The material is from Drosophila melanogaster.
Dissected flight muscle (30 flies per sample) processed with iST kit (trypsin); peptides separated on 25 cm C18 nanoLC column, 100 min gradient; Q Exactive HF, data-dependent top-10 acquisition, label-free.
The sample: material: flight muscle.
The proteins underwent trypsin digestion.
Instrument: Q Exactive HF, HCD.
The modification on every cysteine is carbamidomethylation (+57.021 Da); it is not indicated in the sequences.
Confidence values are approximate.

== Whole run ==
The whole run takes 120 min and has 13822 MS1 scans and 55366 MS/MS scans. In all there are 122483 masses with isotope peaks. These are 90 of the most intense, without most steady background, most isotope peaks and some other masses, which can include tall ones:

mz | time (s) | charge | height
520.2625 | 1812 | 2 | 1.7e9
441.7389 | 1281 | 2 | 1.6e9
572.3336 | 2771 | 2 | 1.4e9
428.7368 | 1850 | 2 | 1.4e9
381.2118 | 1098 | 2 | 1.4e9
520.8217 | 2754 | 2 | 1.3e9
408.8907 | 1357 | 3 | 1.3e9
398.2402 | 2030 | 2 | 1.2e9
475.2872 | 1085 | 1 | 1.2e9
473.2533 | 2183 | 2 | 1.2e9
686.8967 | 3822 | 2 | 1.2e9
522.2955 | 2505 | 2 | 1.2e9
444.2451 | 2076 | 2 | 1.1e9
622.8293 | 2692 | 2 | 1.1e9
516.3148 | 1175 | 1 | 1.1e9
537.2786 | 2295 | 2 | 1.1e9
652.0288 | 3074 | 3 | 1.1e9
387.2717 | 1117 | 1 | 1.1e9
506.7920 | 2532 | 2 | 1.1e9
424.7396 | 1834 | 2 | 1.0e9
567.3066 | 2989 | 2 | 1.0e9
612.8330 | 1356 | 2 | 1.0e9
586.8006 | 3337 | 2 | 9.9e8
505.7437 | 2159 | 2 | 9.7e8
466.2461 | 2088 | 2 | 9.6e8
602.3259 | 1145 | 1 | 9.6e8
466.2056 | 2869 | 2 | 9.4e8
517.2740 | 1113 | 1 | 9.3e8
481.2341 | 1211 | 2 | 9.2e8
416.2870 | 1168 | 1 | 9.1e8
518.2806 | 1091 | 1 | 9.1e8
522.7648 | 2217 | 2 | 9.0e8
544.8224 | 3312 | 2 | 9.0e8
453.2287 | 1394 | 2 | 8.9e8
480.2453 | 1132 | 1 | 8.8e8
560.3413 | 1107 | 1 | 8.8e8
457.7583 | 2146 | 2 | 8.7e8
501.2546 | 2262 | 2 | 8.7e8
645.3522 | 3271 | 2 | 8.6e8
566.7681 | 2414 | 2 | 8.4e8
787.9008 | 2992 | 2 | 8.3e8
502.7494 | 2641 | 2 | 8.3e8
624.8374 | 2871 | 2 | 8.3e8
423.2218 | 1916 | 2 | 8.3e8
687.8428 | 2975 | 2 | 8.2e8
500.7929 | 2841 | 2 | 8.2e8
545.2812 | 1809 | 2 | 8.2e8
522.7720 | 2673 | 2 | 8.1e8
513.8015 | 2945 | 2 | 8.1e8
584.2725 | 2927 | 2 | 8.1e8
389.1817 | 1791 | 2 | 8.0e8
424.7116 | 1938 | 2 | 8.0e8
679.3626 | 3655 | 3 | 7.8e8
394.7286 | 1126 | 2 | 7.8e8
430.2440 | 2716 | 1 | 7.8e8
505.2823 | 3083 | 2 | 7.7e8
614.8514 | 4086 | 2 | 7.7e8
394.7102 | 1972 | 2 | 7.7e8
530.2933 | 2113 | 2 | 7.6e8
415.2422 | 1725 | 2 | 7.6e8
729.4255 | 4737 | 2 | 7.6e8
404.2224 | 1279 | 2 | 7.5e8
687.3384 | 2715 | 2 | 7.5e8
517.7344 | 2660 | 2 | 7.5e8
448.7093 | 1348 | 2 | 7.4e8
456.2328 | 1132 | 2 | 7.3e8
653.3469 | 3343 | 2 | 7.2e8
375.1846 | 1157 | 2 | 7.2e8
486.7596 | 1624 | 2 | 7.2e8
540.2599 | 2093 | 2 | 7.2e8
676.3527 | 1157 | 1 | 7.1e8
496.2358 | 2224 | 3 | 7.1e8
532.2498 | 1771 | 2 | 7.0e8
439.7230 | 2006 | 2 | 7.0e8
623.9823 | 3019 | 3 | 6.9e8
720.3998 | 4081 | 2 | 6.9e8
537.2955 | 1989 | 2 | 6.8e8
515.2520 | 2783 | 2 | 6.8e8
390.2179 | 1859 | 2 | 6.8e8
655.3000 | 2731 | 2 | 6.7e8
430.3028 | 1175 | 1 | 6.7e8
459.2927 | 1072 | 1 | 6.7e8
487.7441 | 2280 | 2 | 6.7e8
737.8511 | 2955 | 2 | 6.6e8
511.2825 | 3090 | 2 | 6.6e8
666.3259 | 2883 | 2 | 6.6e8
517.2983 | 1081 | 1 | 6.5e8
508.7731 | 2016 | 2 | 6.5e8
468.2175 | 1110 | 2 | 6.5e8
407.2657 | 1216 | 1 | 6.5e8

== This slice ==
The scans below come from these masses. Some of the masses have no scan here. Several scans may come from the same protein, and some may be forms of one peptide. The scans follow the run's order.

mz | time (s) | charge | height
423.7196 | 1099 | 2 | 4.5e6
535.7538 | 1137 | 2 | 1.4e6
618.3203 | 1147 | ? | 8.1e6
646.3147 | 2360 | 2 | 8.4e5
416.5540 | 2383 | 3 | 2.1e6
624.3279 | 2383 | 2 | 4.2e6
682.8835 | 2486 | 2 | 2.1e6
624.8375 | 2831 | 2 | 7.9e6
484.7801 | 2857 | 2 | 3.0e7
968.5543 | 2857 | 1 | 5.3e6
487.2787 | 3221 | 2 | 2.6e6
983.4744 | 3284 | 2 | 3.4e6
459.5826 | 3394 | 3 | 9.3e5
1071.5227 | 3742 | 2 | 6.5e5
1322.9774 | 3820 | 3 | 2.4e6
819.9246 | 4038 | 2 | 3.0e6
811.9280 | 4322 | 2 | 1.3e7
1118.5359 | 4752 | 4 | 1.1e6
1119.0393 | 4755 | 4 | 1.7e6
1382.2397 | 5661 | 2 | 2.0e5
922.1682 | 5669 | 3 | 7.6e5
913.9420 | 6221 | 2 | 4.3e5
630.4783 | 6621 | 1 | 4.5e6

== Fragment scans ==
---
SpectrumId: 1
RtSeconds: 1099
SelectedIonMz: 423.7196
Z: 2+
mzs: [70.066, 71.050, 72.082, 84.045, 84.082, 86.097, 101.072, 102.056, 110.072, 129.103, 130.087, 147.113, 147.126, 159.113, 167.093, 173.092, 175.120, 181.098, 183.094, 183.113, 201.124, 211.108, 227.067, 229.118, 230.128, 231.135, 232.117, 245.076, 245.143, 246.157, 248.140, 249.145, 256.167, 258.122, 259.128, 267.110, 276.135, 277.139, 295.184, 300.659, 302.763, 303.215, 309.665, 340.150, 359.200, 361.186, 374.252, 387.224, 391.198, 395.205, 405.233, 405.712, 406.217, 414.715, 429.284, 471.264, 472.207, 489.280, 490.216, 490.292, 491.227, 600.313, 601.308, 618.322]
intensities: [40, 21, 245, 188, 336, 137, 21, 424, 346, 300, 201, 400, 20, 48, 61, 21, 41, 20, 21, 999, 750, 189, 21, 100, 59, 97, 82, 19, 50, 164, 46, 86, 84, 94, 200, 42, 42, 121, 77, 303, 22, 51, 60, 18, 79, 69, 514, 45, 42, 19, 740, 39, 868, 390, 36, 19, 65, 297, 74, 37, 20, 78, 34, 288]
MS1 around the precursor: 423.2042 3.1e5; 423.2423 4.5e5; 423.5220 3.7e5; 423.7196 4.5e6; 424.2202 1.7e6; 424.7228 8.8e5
Candidate: EVEDARK (firm)
Protein: Sarcomere length short, isoform H (sals, A0A0B4LI42)
Peak labels: 72.082 = Imm-V | 84.045 = Imm-E-H2O | 84.082 = Imm-K-NH3 | 102.056 = a1 | 129.103 = y1-H2O | 130.087 = y1-NH3 | 147.113 = y1 | 201.124 = a2 | 211.108 = b2-H2O | 227.067 = int. ED-H2O | 229.118 = b2 | 245.076 = int. ED | 245.143 = y4++ | 300.659 = y5-H2O++ | 303.215 = y2 | 309.665 = y5++ | 340.150 = b3-H2O | 359.200 = y6++ | 374.252 = y3 | 414.715 = precursor-H2O++ | 471.264 = y4-H2O | 489.280 = y4 | 600.313 = y5-H2O | 618.322 = y5

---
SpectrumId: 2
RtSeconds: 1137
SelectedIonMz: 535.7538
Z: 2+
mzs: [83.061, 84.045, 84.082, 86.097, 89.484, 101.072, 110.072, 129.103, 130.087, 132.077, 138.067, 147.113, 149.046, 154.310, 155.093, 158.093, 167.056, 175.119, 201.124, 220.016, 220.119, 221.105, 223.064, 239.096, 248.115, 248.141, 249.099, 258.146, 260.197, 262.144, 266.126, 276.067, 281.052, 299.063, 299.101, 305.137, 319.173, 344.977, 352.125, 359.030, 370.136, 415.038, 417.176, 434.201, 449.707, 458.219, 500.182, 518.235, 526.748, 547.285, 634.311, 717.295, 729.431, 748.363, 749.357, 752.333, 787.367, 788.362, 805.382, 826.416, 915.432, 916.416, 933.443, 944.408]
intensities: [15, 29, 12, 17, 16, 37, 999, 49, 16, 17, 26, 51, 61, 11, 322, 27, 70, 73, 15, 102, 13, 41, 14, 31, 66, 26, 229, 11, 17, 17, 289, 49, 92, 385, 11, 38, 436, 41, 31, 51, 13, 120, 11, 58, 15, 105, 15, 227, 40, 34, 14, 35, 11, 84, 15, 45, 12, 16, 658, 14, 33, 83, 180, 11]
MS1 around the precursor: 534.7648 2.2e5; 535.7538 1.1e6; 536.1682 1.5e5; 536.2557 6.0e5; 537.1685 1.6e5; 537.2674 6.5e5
Candidate: HQGGGSLDGSR (firm)
Protein: Sarcomere length short, isoform H (sals, A0A0B4LI42)
Peak labels: 84.045 = Imm-Q-NH3 | 86.097 = Imm-L/I | 101.072 = Imm-Q | 110.072 = Imm-H | 158.093 = y1-NH3 | 175.119 = y1 | 201.124 = int. SL | 248.115 = b2-H2O | 249.099 = b2-NH3 | 258.146 = int. GSL | 266.126 = b2 | 305.137 = b3-H2O | 319.173 = y3 | 417.176 = y4-NH3 | 434.201 = y4 | 458.219 = y10-H2O++ | 526.748 = precursor-H2O++ | 547.285 = y5 | 748.363 = y8 | 752.333 = b8 | 787.367 = y9-H2O | 788.362 = y9-NH3 | 805.382 = y9 | 915.432 = y10-H2O | 916.416 = y10-NH3 | 933.443 = y10

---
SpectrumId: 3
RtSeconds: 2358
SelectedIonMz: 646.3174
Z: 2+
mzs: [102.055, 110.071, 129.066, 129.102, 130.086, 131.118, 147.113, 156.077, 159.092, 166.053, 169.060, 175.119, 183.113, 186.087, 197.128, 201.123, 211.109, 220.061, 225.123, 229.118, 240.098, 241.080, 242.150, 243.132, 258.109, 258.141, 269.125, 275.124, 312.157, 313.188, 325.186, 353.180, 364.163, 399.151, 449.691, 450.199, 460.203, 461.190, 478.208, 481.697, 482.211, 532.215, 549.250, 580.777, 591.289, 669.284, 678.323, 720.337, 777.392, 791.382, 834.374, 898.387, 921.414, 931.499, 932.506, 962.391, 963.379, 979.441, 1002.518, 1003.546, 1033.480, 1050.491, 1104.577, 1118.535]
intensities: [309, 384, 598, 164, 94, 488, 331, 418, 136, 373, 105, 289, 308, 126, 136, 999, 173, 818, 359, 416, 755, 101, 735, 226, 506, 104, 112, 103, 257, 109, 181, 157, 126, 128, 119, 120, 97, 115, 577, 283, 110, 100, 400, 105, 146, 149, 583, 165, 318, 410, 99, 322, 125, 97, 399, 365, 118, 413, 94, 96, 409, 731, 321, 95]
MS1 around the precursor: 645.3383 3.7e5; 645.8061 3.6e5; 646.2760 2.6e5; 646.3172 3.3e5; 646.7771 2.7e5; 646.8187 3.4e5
Candidate: IQASDVSINCGK (firm)
Protein: DNA topoisomerase 1 (Top1, P30189)
Peak labels: 129.102 = y1-H2O | 130.086 = y1-NH3 | 147.113 = y1 | 225.123 = b2-NH3 | 242.150 = b2 | 313.188 = b3 | 364.163 = y3 | 478.208 = y4 | 580.777 = y11-H2O++ | 591.289 = y5 | 678.323 = y6 | 777.392 = y7 | 979.441 = y9 | 1050.491 = y10

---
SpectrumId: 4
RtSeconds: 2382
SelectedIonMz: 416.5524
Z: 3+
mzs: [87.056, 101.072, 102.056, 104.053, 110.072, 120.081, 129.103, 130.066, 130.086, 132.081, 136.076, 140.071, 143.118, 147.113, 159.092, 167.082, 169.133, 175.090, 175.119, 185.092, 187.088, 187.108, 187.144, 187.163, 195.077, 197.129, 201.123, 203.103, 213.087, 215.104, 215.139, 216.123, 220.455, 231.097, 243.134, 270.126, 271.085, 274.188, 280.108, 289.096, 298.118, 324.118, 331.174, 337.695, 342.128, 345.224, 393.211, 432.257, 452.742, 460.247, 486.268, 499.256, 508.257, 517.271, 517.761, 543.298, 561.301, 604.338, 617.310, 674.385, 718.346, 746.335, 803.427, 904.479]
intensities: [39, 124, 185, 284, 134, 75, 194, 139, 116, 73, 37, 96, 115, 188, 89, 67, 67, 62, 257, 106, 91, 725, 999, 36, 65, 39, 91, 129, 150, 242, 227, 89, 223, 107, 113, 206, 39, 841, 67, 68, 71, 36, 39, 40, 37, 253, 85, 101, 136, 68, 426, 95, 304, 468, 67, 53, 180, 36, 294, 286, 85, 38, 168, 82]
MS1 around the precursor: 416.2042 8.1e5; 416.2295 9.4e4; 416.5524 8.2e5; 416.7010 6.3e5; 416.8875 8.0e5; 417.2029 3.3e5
Candidate: TLETELEREK (firm)
Protein: Sarcomere length short, isoform H (sals, A0A0B4LI42)
Peak labels: 102.056 = Imm-E | 129.103 = y1-H2O | 130.086 = y1-NH3 | 147.113 = y1 | 187.144 = a2 | 197.129 = b2-H2O | 215.139 = b2 | 337.695 = y5++ | 393.211 = y6-H2O++ | 432.257 = y3 | 452.742 = y7++ | 508.257 = y8-H2O++ | 561.301 = y4 | 674.385 = y5 | 803.427 = y6 | 904.479 = y7

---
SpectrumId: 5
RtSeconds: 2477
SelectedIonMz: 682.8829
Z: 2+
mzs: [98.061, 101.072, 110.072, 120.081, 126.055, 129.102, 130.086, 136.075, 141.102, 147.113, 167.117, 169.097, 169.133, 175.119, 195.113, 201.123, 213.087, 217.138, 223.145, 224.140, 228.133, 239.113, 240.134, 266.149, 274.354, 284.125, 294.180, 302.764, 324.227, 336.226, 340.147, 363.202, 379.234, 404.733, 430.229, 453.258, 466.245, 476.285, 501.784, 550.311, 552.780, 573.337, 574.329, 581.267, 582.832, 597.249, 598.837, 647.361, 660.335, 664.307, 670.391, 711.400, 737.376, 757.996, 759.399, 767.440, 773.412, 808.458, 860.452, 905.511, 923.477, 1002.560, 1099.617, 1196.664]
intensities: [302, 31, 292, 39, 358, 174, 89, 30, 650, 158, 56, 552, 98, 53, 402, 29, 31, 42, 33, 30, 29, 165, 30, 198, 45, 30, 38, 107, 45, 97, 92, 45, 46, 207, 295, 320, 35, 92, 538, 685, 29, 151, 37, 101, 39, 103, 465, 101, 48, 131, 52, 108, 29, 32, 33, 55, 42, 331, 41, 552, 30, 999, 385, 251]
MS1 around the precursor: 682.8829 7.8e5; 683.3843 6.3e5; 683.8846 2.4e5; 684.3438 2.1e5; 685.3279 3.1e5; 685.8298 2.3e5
Candidate: APPPPPPPLAPGEK (firm)
Protein: Sarcomere length short, isoform H (sals, A0A0B4LI42)
Peak labels: 129.102 = y1-H2O | 130.086 = y1-NH3 | 141.102 = a2 | 147.113 = y1 | 167.117 = int. PP-CO | 169.097 = b2 | 195.113 = int. PP | 266.149 = b3 | 284.125 = int. PGE | 363.202 = b4 | 379.234 = int. PPLA | 404.733 = y8++ | 430.229 = y4 | 453.258 = y9++ | 476.285 = int. PPPLA | 501.784 = y10++ | 550.311 = y11++ | 573.337 = int. PPPPLA | 598.837 = y12++ | 647.361 = y13++ | 711.400 = y7 | 808.458 = y8 | 905.511 = y9 | 1002.560 = y10 | 1099.617 = y11 | 1196.664 = y12

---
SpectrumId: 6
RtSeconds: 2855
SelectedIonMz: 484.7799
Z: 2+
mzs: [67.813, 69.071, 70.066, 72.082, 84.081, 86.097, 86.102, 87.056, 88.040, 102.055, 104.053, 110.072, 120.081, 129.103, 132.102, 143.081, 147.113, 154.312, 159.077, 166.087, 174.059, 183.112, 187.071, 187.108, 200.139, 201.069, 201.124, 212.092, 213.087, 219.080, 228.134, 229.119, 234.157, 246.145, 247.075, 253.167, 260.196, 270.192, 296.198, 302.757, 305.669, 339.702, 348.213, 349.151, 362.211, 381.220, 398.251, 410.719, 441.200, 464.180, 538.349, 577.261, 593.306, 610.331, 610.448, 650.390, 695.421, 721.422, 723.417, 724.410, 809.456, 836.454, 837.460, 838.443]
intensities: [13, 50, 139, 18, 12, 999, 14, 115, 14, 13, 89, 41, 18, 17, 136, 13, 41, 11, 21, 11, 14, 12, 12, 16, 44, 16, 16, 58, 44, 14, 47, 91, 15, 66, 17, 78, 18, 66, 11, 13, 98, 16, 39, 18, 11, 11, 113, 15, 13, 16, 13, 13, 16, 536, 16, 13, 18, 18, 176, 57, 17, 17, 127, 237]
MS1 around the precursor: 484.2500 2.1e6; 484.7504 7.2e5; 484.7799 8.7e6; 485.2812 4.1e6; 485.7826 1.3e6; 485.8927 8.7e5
Candidate: LRQPDLNI (firm)
Protein: Succinate dehydrogenase assembly factor 2-A, mitochondrial (CG14757, Q4V5I9)
Peak labels: 70.066 = Imm-P | 86.097 = Imm-L/I | 87.056 = Imm-N | 88.040 = Imm-D | 132.102 = y1 | 213.087 = int. PD | 228.134 = y2-H2O | 229.119 = y2-NH3 | 246.145 = y2 | 253.167 = b2-NH3 | 270.192 = b2 | 305.669 = b5++ | 362.211 = b6++ | 398.251 = b3 | 410.719 = b7-NH3++ | 593.306 = b5-NH3 | 610.331 = b5 | 695.421 = a6 | 723.417 = b6 | 837.460 = b7 | 838.443 = y7-NH3

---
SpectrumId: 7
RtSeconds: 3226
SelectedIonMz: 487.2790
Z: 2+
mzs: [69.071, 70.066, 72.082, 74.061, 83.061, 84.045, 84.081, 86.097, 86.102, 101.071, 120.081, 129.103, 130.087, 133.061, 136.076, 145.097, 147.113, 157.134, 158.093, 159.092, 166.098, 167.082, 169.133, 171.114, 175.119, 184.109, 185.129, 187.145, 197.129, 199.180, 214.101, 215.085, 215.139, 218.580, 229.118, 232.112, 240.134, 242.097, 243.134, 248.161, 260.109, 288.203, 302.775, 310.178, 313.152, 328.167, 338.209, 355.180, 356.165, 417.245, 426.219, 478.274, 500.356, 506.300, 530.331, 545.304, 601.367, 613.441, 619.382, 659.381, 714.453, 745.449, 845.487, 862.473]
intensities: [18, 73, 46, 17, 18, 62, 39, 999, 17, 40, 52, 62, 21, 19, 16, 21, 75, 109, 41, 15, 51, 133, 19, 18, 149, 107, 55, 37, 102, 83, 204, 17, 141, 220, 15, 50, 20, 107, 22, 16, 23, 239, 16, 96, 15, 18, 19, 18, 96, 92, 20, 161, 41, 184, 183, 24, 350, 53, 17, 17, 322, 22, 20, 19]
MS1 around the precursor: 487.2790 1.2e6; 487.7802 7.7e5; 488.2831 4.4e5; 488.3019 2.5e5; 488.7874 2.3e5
Candidate: QMLALELR (firm)
Protein: Sarcomere length short, isoform H (sals, A0A0B4LI42)
Peak labels: 84.045 = Imm-E-H2O | 86.097 = Imm-L/I | 101.071 = a1 | 157.134 = int. LA-CO | 158.093 = y1-NH3 | 175.119 = y1 | 185.129 = int. LA | 215.139 = int. LE-CO | 232.112 = a2 | 242.097 = b2-H2O | 243.134 = int. LE | 260.109 = b2 | 288.203 = y2 | 355.180 = b3-H2O | 356.165 = b3-NH3 | 417.245 = y3 | 426.219 = b4-H2O | 478.274 = precursor-H2O++ | 530.331 = y4 | 601.367 = y5 | 714.453 = y6 | 845.487 = y7

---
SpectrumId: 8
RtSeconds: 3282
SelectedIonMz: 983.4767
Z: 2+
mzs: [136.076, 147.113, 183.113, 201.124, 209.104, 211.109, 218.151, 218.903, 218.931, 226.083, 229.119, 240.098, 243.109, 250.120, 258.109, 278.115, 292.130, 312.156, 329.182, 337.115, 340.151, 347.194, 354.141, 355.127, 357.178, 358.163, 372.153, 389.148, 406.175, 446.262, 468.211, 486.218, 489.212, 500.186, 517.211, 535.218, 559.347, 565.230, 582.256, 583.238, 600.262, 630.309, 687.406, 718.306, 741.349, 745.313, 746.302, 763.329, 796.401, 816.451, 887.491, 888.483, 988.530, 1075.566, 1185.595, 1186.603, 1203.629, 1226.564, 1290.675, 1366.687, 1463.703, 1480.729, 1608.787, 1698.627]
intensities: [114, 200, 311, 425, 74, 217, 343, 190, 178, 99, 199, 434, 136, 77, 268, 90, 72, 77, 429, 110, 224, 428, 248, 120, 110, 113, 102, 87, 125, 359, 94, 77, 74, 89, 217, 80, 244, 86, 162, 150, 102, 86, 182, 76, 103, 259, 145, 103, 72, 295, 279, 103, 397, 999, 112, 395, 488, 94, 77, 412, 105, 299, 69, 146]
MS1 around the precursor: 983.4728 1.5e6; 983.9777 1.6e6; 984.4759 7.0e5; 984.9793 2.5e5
Candidate: EVEQNYQSTAEQLVEAK (firm)
Protein: Sarcomere length short, isoform H (sals, A0A0B4LI42)
Peak labels: 136.076 = Imm-Y | 147.113 = y1 | 201.124 = a2 | 211.109 = b2-H2O | 218.151 = y2 | 229.119 = b2 | 240.098 = int. EQ-H2O | 243.109 = int. QN | 250.120 = int. NY-CO | 258.109 = int. EQ | 278.115 = int. NY | 292.130 = int. YQ | 329.182 = y3-H2O | 340.151 = b3-H2O | 347.194 = y3 | 354.141 = int. EQN-H2O | 357.178 = int. VEQ | 358.163 = b3 | 372.153 = int. EQN | 406.175 = int. QNY | 446.262 = y4 | 468.211 = b4-H2O | 486.218 = b4 | 535.218 = int. EQNY | 559.347 = y5 | 582.256 = b5-H2O | 583.238 = b5-NH3 | 600.262 = b5 | 687.406 = y6 | 745.313 = b6-H2O | 746.302 = b6-NH3 | 763.329 = b6 | 816.451 = y7 | 887.491 = y8 | 988.530 = y9 | 1075.566 = y10 | 1186.603 = y11-NH3 | 1203.629 = y11 | 1366.687 = y12 | 1463.703 = y13-NH3 | 1480.729 = y13 | 1608.787 = y14

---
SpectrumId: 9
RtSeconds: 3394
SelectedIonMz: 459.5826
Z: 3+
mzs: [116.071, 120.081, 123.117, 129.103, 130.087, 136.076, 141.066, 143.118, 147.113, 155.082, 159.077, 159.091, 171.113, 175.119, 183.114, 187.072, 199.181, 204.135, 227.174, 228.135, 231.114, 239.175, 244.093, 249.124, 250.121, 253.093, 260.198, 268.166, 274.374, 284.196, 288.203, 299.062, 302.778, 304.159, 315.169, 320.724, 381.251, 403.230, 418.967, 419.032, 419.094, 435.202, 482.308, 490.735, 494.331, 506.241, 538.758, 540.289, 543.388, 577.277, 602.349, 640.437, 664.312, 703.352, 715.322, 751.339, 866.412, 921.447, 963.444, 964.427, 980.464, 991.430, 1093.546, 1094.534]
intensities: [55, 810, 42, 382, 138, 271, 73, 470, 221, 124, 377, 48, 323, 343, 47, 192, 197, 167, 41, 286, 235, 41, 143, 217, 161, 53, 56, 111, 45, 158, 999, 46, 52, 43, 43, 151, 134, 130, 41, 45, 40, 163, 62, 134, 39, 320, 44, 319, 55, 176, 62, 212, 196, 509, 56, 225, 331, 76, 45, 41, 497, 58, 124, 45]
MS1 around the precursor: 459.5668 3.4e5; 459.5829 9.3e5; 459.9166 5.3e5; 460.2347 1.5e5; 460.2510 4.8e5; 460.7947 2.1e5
Candidate: IGLLNYYHDLR (firm)
Protein: Presenilins-associated rhomboid-like protein, mitochondrial (rho-7, A1Z8R8)
Peak labels: 136.076 = Imm-Y | 143.118 = a2 | 171.113 = b2 | 175.119 = y1 | 199.181 = int. LL-CO | 227.174 = int. LL | 228.135 = int. LN | 253.093 = int. HD | 284.196 = b3 | 288.203 = y2 | 403.230 = y3 | 490.735 = y7++ | 538.758 = y8-NH3++ | 540.289 = y4 | 703.352 = y5 | 866.412 = y6 | 980.464 = y7 | 1093.546 = y8

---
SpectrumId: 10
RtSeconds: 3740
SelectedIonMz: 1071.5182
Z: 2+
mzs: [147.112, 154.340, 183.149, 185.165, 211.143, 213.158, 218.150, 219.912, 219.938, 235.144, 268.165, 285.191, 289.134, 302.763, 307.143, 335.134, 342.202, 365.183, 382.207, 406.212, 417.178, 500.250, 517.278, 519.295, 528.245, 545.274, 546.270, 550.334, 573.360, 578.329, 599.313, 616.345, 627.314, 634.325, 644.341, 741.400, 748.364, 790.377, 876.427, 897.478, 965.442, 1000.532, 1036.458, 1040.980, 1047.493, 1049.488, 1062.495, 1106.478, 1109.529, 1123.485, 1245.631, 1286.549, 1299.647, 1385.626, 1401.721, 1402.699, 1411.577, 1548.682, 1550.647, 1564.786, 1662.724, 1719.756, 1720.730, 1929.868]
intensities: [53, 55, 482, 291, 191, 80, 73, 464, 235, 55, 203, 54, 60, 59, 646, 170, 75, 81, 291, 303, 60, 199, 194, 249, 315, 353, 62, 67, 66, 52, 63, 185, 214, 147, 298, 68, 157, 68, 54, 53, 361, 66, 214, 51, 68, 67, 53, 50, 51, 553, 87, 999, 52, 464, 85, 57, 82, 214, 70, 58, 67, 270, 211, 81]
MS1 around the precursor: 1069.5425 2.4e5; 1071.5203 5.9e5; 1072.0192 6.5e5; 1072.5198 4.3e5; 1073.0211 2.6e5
Candidate: VIPLGNYVYSCQNDLVCK (firm)
Protein: H/ACA ribonucleoprotein complex subunit 1 (Gar1, Q7KVQ0)
Peak labels: 147.112 = y1 | 183.149 = int. IP-CO | 185.165 = a2 | 211.143 = int. IP | 213.158 = b2 | 268.165 = int. PLG | 289.134 = y2-H2O | 307.143 = y2 | 335.134 = int. GNY | 382.207 = int. PLGN | 406.212 = y3 | 519.295 = y4 | 545.274 = int. PLGNY | 634.325 = y5 | 644.341 = int. PLGNYV | 748.364 = y6 | 876.427 = y7 | 965.442 = y16++ | 1036.458 = y8 | 1106.478 = y9-NH3 | 1123.485 = y9 | 1286.549 = y10 | 1385.626 = y11 | 1548.682 = y12 | 1662.724 = y13 | 1719.756 = y14 | 1929.868 = y16

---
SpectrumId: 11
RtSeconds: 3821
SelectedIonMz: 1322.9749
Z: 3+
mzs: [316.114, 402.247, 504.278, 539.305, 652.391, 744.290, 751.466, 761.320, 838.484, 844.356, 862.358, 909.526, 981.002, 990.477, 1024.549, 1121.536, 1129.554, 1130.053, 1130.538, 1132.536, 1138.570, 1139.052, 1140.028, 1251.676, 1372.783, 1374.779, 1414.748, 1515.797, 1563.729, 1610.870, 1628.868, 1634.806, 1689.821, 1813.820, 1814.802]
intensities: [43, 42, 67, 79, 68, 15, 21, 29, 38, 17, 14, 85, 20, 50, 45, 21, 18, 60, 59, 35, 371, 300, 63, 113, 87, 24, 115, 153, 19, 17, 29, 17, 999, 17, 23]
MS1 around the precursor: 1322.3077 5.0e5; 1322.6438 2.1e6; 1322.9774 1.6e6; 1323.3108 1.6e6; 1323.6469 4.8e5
Candidate: unknown

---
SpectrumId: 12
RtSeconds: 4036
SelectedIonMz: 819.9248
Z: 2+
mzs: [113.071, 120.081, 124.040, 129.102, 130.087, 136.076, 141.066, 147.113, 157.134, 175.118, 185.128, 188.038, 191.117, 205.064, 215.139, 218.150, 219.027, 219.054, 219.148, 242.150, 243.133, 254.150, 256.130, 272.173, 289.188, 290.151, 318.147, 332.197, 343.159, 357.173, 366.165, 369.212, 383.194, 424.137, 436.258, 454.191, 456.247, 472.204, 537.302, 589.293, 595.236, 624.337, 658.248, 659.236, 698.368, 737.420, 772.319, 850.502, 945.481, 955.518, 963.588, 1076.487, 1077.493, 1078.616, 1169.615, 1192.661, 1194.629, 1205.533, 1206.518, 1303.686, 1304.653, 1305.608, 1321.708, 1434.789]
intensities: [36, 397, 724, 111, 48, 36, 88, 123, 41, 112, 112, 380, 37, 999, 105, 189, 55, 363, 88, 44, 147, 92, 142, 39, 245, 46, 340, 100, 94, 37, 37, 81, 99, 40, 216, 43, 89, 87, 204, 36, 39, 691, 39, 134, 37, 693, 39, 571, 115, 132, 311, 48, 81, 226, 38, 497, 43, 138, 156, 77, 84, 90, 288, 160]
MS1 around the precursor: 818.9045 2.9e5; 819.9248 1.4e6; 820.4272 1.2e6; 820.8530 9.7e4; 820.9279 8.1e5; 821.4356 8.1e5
Candidate: GM[+15.9949]LENDLLLSTFAAK (firm)
Protein: Succinate dehydrogenase assembly factor 2-A, mitochondrial (CG14757, Q4V5I9)
Peak labels: 120.081 = Imm-F | 129.102 = y1-H2O | 130.087 = y1-NH3 | 141.066 = b2-CH4SO | 147.113 = y1 | 205.064 = b2 | 215.139 = int. LE-CO | 218.150 = y2 | 243.133 = int. LE | 254.150 = b3-CH4SO | 289.188 = y3 | 290.151 = a3 | 318.147 = b3 | 343.159 = int. NDL | 369.212 = y7++ | 383.194 = b4-CH4SO | 436.258 = y4 | 456.247 = int. NDLL | 472.204 = int. LEND | 537.302 = y5 | 624.337 = y6 | 658.248 = b6-H2O | 659.236 = b6-NH3 | 737.420 = y7 | 772.319 = b7-NH3 | 850.502 = y8 | 963.588 = y9 | 1078.616 = y10 | 1192.661 = y11 | 1303.686 = y12-H2O | 1321.708 = y12 | 1434.789 = y13

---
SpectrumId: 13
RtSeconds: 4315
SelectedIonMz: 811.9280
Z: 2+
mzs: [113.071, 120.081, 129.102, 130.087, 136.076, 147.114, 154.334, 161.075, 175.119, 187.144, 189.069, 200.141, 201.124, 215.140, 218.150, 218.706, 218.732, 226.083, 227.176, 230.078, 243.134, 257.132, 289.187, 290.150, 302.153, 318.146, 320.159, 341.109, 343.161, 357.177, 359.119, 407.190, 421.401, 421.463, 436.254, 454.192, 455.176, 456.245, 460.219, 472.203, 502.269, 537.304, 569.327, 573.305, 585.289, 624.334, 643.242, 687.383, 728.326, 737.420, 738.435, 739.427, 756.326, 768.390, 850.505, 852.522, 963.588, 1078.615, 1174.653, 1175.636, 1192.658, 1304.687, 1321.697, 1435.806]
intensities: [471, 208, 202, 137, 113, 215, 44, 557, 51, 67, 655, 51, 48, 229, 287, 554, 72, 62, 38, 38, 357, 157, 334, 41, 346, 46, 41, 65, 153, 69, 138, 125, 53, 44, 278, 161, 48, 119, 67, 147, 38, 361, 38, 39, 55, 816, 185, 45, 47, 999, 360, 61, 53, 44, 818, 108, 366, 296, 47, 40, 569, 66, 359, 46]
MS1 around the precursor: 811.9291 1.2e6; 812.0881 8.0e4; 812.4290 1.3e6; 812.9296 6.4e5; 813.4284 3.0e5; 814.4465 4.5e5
Against scan 12, the neutral mass is about 15.99 Da lighter. Shared peaks include scan 12's y5, y6, y7, y8, y9, y10, y11 and y12. Moved by the same mass: that scan's b2 to 189.069, b3 to 302.153.
Candidate: GMLENDLLLSTFAAK (firm)
Protein: Succinate dehydrogenase assembly factor 2-A, mitochondrial (CG14757, Q4V5I9)
Peak labels: 120.081 = Imm-F | 129.102 = y1-H2O | 130.087 = y1-NH3 | 147.114 = y1 | 161.075 = a2 | 189.069 = b2 | 200.141 = y2-H2O | 201.124 = y2-NH3 | 215.140 = int. LE-CO | 218.150 = y2 | 227.176 = int. LL | 230.078 = int. ND | 243.134 = int. LE | 289.187 = y3 | 290.150 = int. FAA | 302.153 = b3 | 320.159 = int. TFA | 341.109 = int. END-H2O | 343.161 = int. NDL | 357.177 = int. LEN | 359.119 = int. END | 407.190 = int. STFA | 436.254 = y4 | 456.245 = int. NDLL | 472.203 = int. LEND | 537.304 = y5 | 624.334 = y6 | 643.242 = b6-NH3 | 737.420 = y7 | 756.326 = b7-NH3 | 850.505 = y8 | 963.588 = y9 | 1078.615 = y10 | 1174.653 = y11-H2O | 1175.636 = y11-NH3 | 1192.658 = y11 | 1321.697 = y12

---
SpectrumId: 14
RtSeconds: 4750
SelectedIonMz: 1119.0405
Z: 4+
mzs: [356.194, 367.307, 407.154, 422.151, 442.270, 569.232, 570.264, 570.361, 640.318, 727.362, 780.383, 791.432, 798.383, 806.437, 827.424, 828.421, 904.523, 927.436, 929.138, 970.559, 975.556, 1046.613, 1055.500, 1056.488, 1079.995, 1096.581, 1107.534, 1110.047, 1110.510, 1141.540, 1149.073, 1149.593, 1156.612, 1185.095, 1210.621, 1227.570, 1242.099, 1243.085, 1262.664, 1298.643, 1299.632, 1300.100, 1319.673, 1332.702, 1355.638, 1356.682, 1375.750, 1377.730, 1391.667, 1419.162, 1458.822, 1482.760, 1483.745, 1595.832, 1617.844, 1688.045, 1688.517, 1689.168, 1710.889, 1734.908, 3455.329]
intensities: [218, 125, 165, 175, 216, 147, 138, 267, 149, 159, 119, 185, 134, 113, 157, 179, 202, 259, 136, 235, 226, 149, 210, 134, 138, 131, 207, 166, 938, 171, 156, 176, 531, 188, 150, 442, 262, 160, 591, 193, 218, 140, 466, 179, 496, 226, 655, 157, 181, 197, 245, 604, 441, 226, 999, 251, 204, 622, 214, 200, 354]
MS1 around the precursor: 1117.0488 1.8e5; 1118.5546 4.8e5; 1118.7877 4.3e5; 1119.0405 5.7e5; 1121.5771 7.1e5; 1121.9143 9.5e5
Candidate: HLQNFSAEQTAQYDQLINGVSNDWDIYYWATEVKPTPK selected as M+3 (good)
Protein: Succinate dehydrogenase assembly factor 2-A, mitochondrial (CG14757, Q4V5I9)
Peak labels: 356.194 = int. LQN | 407.154 = int. QYD | 442.270 = y4 | 570.264 = b10-NH3++ | 570.361 = y5 | 640.318 = b5 | 727.362 = b6 | 780.383 = b7-H2O | 798.383 = b7 | 927.436 = b8 | 970.559 = y9 | 1055.500 = b9 | 1079.995 = b19++ | 1185.095 = y20++ | 1227.570 = b11 | 1242.099 = y21++ | 1298.643 = y22++ | 1355.638 = b12 | 1482.760 = y12 | 1595.832 = y13 | 1710.889 = y14

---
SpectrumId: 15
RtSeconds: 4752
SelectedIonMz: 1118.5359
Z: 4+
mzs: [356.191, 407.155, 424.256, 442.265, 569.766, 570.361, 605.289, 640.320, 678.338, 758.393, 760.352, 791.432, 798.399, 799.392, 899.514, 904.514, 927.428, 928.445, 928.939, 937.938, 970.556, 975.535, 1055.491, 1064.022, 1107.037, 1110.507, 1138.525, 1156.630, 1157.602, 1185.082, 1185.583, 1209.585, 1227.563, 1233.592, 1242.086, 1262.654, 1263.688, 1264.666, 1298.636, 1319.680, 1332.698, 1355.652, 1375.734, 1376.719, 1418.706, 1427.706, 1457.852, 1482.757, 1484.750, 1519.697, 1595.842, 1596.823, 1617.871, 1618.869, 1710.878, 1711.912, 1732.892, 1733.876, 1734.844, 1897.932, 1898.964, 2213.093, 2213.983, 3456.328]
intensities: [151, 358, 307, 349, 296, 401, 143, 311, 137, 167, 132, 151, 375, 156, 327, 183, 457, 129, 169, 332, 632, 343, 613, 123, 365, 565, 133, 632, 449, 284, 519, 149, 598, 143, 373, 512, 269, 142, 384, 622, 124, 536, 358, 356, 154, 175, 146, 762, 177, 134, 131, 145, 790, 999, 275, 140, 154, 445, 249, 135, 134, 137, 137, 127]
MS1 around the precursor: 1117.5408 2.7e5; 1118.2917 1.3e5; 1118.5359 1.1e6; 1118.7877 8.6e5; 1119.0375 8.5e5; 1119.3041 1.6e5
Candidate: HLQNFSAEQTAQYDQLINGVSNDWDIYYWATEVKPTPK selected as M+1 (good) / HLQNFSAEQTAQYDQLIN[+0.9840]GVSNDWDIYYWATEVKPTPK (speculative)
A deamidated peptide is hard to tell from a heavier isotope of the unmodified one.
Protein: Succinate dehydrogenase assembly factor 2-A, mitochondrial (CG14757, Q4V5I9)
Peak labels (top candidate): 356.191 = int. LQN | 407.155 = int. QYD | 424.256 = y4-H2O | 442.265 = y4 | 569.766 = b10-H2O++ | 570.361 = y5 | 605.289 = b11-H2O++ | 640.320 = b5 | 798.399 = b7 | 899.514 = y8 | 927.428 = b8 | 928.939 = b16-H2O++ | 937.938 = b16++ | 970.556 = y9 | 1055.491 = b9 | 1107.037 = y18++ | 1138.525 = b10-H2O | 1156.630 = y10 | 1185.082 = y20++ | 1185.583 = y20++ 13C | 1209.585 = b11-H2O | 1227.563 = b11 | 1233.592 = y21-NH3++ | 1242.086 = y21++ | 1298.636 = y22++ | 1319.680 = y11 | 1355.652 = b12 | 1482.757 = y12 | 1595.842 = y13 | 1710.878 = y14 | 2213.093 = y18

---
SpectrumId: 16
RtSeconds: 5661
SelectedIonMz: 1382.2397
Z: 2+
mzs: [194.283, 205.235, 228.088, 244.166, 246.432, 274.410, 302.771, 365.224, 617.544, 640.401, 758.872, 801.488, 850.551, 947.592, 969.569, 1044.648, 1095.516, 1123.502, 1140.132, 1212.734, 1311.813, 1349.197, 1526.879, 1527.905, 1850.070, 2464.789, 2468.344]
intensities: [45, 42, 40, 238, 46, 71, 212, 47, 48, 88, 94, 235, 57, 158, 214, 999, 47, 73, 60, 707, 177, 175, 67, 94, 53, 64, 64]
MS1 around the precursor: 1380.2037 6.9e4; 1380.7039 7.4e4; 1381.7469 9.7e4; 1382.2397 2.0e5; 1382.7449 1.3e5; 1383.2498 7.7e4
Candidate: GLDFLDEWFLSQVPAPPPLPSLVPK selected as M+1 (good)
Protein: Sarcomere length short, isoform H (sals, A0A0B4LI42)
Peak labels: 244.166 = y2 | 640.401 = y6 | 850.551 = y8 | 947.592 = y9 | 1044.648 = y10 | 1095.516 = a9 | 1123.502 = b9 | 1212.734 = y12 | 1311.813 = y13 | 1526.879 = y15

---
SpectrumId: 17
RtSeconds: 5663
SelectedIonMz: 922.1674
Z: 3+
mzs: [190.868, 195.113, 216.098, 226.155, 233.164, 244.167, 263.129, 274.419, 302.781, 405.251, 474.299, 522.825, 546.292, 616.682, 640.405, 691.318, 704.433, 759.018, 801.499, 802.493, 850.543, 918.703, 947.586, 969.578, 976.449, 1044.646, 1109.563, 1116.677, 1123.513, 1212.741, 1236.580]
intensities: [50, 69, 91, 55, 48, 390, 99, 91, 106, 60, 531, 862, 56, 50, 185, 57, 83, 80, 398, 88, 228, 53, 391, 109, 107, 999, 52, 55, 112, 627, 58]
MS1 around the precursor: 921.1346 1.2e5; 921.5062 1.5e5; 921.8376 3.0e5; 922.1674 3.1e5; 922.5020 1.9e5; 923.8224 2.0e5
Candidate: GLDFLDEWFLSQVPAPPPLPSLVPK selected as M+2 (good)
Protein: Sarcomere length short, isoform H (sals, A0A0B4LI42)
Peak labels: 195.113 = int. PP | 216.098 = int. SQ | 226.155 = y2-H2O | 244.167 = y2 | 405.251 = int. PPPL | 474.299 = y9++ | 522.825 = y10++ | 546.292 = b5 | 640.405 = y6 | 850.543 = y8 | 947.586 = y9 | 976.449 = b8 | 1044.646 = y10 | 1123.513 = b9 | 1212.741 = y12 | 1236.580 = b10

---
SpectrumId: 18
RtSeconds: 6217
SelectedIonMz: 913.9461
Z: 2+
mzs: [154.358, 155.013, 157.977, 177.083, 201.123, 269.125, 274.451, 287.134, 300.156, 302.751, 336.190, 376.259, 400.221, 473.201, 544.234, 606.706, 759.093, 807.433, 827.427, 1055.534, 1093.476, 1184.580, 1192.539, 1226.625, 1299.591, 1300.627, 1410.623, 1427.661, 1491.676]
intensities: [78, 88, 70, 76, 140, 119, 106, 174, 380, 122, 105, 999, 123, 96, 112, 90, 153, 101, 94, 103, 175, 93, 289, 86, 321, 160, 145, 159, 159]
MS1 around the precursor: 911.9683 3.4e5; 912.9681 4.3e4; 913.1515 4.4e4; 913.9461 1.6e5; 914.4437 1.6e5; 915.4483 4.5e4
Candidate: ATNLQDELDAVIADLGF with a sodium ion in place of a proton (+21.982 Da) (unlocalised) (good)
Protein: Sarcomere length short, isoform H (sals, A0A0B4LI42)
Peak labels: 269.125 = b3-H2O | 287.134 = b3 | 300.156 = int. LDA | 336.190 = y3 | 400.221 = b4 | 473.201 = y4 | 544.234 = y5 | 827.427 = y8 | 1055.534 = y10 | 1184.580 = y11 | 1299.591 = y12 | 1410.623 = y13-NH3 | 1427.661 = y13 | 1491.676 = b14

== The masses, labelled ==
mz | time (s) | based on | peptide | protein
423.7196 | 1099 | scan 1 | EVEDARK | sals
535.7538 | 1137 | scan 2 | HQGGGSLDGSR | sals
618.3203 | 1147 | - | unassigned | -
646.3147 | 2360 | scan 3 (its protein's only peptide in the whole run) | IQASDVSINCGK | Top1 (rests on one peptide)
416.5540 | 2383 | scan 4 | TLETELEREK | sals
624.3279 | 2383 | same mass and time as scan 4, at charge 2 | TLETELEREK | sals
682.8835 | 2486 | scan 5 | APPPPPPPLAPGEK | sals
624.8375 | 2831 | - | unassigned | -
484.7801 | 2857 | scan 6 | LRQPDLNI | CG14757
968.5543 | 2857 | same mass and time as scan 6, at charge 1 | LRQPDLNI | CG14757
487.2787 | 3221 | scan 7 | QMLALELR | sals
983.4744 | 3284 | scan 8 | EVEQNYQSTAEQLVEAK | sals
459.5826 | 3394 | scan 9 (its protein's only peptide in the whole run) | IGLLNYYHDLR | rho-7 (rests on one peptide)
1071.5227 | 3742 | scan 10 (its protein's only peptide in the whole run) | VIPLGNYVYSCQNDLVCK | Gar1 (rests on one peptide)
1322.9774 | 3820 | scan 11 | unassigned | -
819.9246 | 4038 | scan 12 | GM[+15.9949]LENDLLLSTFAAK | CG14757
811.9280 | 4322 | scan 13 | GMLENDLLLSTFAAK | CG14757
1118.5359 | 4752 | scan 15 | HLQNFSAEQTAQYDQLINGVSNDWDIYYWATEVKPTPK selected as M+1 | CG14757
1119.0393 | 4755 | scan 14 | HLQNFSAEQTAQYDQLINGVSNDWDIYYWATEVKPTPK selected as M+3 | CG14757
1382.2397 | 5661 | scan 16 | GLDFLDEWFLSQVPAPPPLPSLVPK selected as M+1 | sals
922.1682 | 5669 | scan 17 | GLDFLDEWFLSQVPAPPPLPSLVPK selected as M+2 | sals
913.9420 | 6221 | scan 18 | ATNLQDELDAVIADLGF plus a sodium ion in place of a proton (+21.982 Da), site not determined | sals
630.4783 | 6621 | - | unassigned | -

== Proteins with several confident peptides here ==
- Scans 1, 2, 4, 5, 7, 8, 16, 17 and 18: 8 peptides of Sarcomere length short, isoform H (sals, A0A0B4LI42). These scans cover residues 2-40, 219-226, 244-253, 287-293, 297-313, 370-380 and 583-599 of its 599 residues.
- Scans 6, 12, 13, 14 and 15: 3 peptides of Succinate dehydrogenase assembly factor 2-A, mitochondrial (CG14757, Q4V5I9). These scans cover residues 81-133 and 156-163 of its 163 residues.